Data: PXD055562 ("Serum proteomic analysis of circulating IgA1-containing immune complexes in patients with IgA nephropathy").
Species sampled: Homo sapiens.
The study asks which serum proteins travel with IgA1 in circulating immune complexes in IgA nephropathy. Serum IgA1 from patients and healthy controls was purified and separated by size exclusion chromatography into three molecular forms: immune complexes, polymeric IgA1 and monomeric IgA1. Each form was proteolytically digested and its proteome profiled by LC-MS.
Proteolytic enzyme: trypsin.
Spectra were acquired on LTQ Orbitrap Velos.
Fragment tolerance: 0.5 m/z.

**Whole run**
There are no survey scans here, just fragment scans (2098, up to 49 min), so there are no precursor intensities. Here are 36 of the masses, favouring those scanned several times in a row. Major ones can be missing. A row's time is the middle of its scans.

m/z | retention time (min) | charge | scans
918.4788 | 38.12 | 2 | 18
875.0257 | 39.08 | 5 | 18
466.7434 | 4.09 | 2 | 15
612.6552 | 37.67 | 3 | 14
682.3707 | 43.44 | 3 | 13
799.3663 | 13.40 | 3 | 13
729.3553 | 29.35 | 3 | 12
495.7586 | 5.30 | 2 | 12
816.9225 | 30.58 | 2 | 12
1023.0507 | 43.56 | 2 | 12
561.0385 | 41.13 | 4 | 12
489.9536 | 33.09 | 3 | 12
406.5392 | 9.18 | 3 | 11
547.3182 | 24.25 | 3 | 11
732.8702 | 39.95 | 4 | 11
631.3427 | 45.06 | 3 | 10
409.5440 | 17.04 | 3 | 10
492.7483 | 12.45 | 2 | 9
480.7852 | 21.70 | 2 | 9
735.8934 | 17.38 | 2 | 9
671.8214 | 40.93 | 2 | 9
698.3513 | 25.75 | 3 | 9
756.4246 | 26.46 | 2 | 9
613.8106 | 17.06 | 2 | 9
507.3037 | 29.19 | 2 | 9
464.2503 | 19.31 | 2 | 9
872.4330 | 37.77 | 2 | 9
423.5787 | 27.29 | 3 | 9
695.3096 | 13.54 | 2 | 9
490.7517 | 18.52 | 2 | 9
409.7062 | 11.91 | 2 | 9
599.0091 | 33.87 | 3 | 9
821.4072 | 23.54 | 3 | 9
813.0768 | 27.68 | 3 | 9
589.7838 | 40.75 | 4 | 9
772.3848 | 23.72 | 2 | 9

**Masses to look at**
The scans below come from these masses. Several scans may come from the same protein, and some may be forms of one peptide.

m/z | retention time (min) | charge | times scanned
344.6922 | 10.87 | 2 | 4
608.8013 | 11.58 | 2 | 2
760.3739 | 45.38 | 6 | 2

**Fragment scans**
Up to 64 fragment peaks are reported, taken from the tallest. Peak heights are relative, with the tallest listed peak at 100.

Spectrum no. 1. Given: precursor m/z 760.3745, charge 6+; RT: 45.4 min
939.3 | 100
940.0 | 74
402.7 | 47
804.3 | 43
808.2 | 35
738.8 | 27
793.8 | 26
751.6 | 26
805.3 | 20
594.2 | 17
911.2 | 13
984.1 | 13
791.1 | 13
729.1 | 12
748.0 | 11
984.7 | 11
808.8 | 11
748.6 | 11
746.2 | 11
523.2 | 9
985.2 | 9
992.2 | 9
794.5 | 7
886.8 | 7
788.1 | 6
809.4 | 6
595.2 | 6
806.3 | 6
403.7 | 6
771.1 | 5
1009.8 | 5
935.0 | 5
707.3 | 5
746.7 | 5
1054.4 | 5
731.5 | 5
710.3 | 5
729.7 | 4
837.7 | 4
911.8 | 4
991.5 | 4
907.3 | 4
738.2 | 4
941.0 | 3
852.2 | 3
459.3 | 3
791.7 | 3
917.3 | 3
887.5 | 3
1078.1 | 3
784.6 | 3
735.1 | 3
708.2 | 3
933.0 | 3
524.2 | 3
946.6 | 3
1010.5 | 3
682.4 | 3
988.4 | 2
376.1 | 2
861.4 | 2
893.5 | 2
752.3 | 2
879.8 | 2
Likeliest peptide: LDPLRGHYFLFDCPGQVELCTHHGALRSIFSQMAQWDLR
Estimated confidence: 0.60
From: GPN-loop GTPase 2 (GPN2, Q9H9Y4), if the peptide is right
Annotated peaks:
  940.0 y(16)++

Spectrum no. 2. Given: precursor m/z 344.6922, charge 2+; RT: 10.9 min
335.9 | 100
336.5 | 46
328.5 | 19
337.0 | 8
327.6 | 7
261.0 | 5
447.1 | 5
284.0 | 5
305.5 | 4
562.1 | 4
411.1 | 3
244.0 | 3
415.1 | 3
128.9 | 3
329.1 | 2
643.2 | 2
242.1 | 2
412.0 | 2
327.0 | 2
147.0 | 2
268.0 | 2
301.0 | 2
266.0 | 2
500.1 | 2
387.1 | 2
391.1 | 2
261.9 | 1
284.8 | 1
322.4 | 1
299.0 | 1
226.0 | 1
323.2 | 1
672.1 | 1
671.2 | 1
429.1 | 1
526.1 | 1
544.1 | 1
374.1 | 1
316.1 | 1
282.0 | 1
Likeliest peptide: QLGAGSR
Estimated confidence: 0.25
From: Plasminogen-like protein A (PLGLA, Q15195) (or a close relative), if the peptide is right
Annotated peaks:
  244.0 y(2)-H2O
  335.9 prec-H2O++
  336.5 prec-NH3++
  447.1 y(5)

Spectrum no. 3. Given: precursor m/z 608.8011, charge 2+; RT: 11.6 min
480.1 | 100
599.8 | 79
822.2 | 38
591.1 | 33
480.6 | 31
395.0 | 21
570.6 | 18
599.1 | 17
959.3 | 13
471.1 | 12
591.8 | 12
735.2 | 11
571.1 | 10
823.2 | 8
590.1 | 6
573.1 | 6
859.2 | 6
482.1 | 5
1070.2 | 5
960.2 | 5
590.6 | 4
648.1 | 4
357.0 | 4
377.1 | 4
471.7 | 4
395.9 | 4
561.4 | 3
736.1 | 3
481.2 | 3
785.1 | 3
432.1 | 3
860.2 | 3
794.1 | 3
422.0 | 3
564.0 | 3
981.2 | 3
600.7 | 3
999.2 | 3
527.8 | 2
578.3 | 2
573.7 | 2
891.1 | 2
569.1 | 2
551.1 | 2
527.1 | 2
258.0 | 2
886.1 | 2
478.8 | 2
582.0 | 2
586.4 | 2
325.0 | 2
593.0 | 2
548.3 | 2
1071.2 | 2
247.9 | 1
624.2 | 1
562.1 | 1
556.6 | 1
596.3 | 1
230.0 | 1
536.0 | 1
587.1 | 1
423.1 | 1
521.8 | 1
Likeliest peptide: (-17.03)-QM(+15.99)VIENAREK
Estimated confidence: 0.70
From: Protein NPAT (NPAT, Q14207), if the peptide is right
Annotated peaks:
  258.0 y(2)-H2O
  432.1 y(3)
  471.1 b(4)
  480.1 y(8)++
  599.1 y(5)-H2O
  599.8 prec-H2O++
  785.1 b(7)
  859.2 y(7)
  860.2 y(7) M+1
  1070.2 b(9)
  1071.2 b(9) M+1

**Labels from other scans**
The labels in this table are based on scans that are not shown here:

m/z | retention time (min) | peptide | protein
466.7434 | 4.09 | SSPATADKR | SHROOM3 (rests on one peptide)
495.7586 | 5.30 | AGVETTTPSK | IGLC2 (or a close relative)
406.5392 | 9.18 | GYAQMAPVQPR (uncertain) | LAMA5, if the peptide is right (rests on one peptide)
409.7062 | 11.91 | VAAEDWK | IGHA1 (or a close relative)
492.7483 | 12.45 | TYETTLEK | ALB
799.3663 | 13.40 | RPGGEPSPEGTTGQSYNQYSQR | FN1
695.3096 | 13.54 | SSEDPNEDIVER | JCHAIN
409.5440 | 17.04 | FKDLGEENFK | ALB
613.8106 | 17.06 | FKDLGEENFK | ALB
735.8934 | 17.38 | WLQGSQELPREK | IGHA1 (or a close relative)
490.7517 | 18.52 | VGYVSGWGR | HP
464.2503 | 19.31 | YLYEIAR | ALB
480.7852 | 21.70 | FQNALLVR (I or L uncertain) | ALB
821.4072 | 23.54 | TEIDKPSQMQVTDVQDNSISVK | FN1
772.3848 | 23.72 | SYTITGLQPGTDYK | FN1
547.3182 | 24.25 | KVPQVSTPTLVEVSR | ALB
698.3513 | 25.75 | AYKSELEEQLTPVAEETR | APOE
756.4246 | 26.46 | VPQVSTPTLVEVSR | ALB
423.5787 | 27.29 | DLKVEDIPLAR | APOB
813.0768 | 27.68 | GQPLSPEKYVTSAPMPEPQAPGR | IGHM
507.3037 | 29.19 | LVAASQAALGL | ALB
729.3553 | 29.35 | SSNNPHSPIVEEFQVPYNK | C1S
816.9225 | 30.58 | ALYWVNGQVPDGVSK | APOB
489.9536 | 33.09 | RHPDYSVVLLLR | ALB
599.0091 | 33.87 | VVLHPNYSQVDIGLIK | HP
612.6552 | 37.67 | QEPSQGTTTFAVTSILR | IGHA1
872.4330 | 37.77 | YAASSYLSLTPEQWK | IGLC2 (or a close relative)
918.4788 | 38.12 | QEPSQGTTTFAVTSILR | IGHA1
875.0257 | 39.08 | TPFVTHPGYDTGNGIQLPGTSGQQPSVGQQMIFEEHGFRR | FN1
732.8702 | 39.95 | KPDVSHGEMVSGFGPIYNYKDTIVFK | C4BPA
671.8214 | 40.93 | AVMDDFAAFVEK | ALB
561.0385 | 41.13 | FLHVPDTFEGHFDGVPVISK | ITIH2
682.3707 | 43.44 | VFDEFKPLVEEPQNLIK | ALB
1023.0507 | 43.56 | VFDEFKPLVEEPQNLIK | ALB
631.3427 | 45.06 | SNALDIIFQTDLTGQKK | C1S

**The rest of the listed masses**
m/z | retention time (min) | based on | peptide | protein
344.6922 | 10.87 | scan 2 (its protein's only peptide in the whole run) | QLGAGSR (only a guess) | PLGLA (or a close relative), if the peptide is right (rests on one peptide)
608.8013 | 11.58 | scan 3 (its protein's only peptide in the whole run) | (-17.03)-QM(+15.99)VIENAREK (uncertain) | NPAT, if the peptide is right (rests on one peptide)
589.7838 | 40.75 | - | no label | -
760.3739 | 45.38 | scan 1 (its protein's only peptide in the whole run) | LDPLRGHYFLFDCPGQVELCTHHGALRSIFSQMAQWDLR (uncertain) | GPN2, if the peptide is right (rests on one peptide)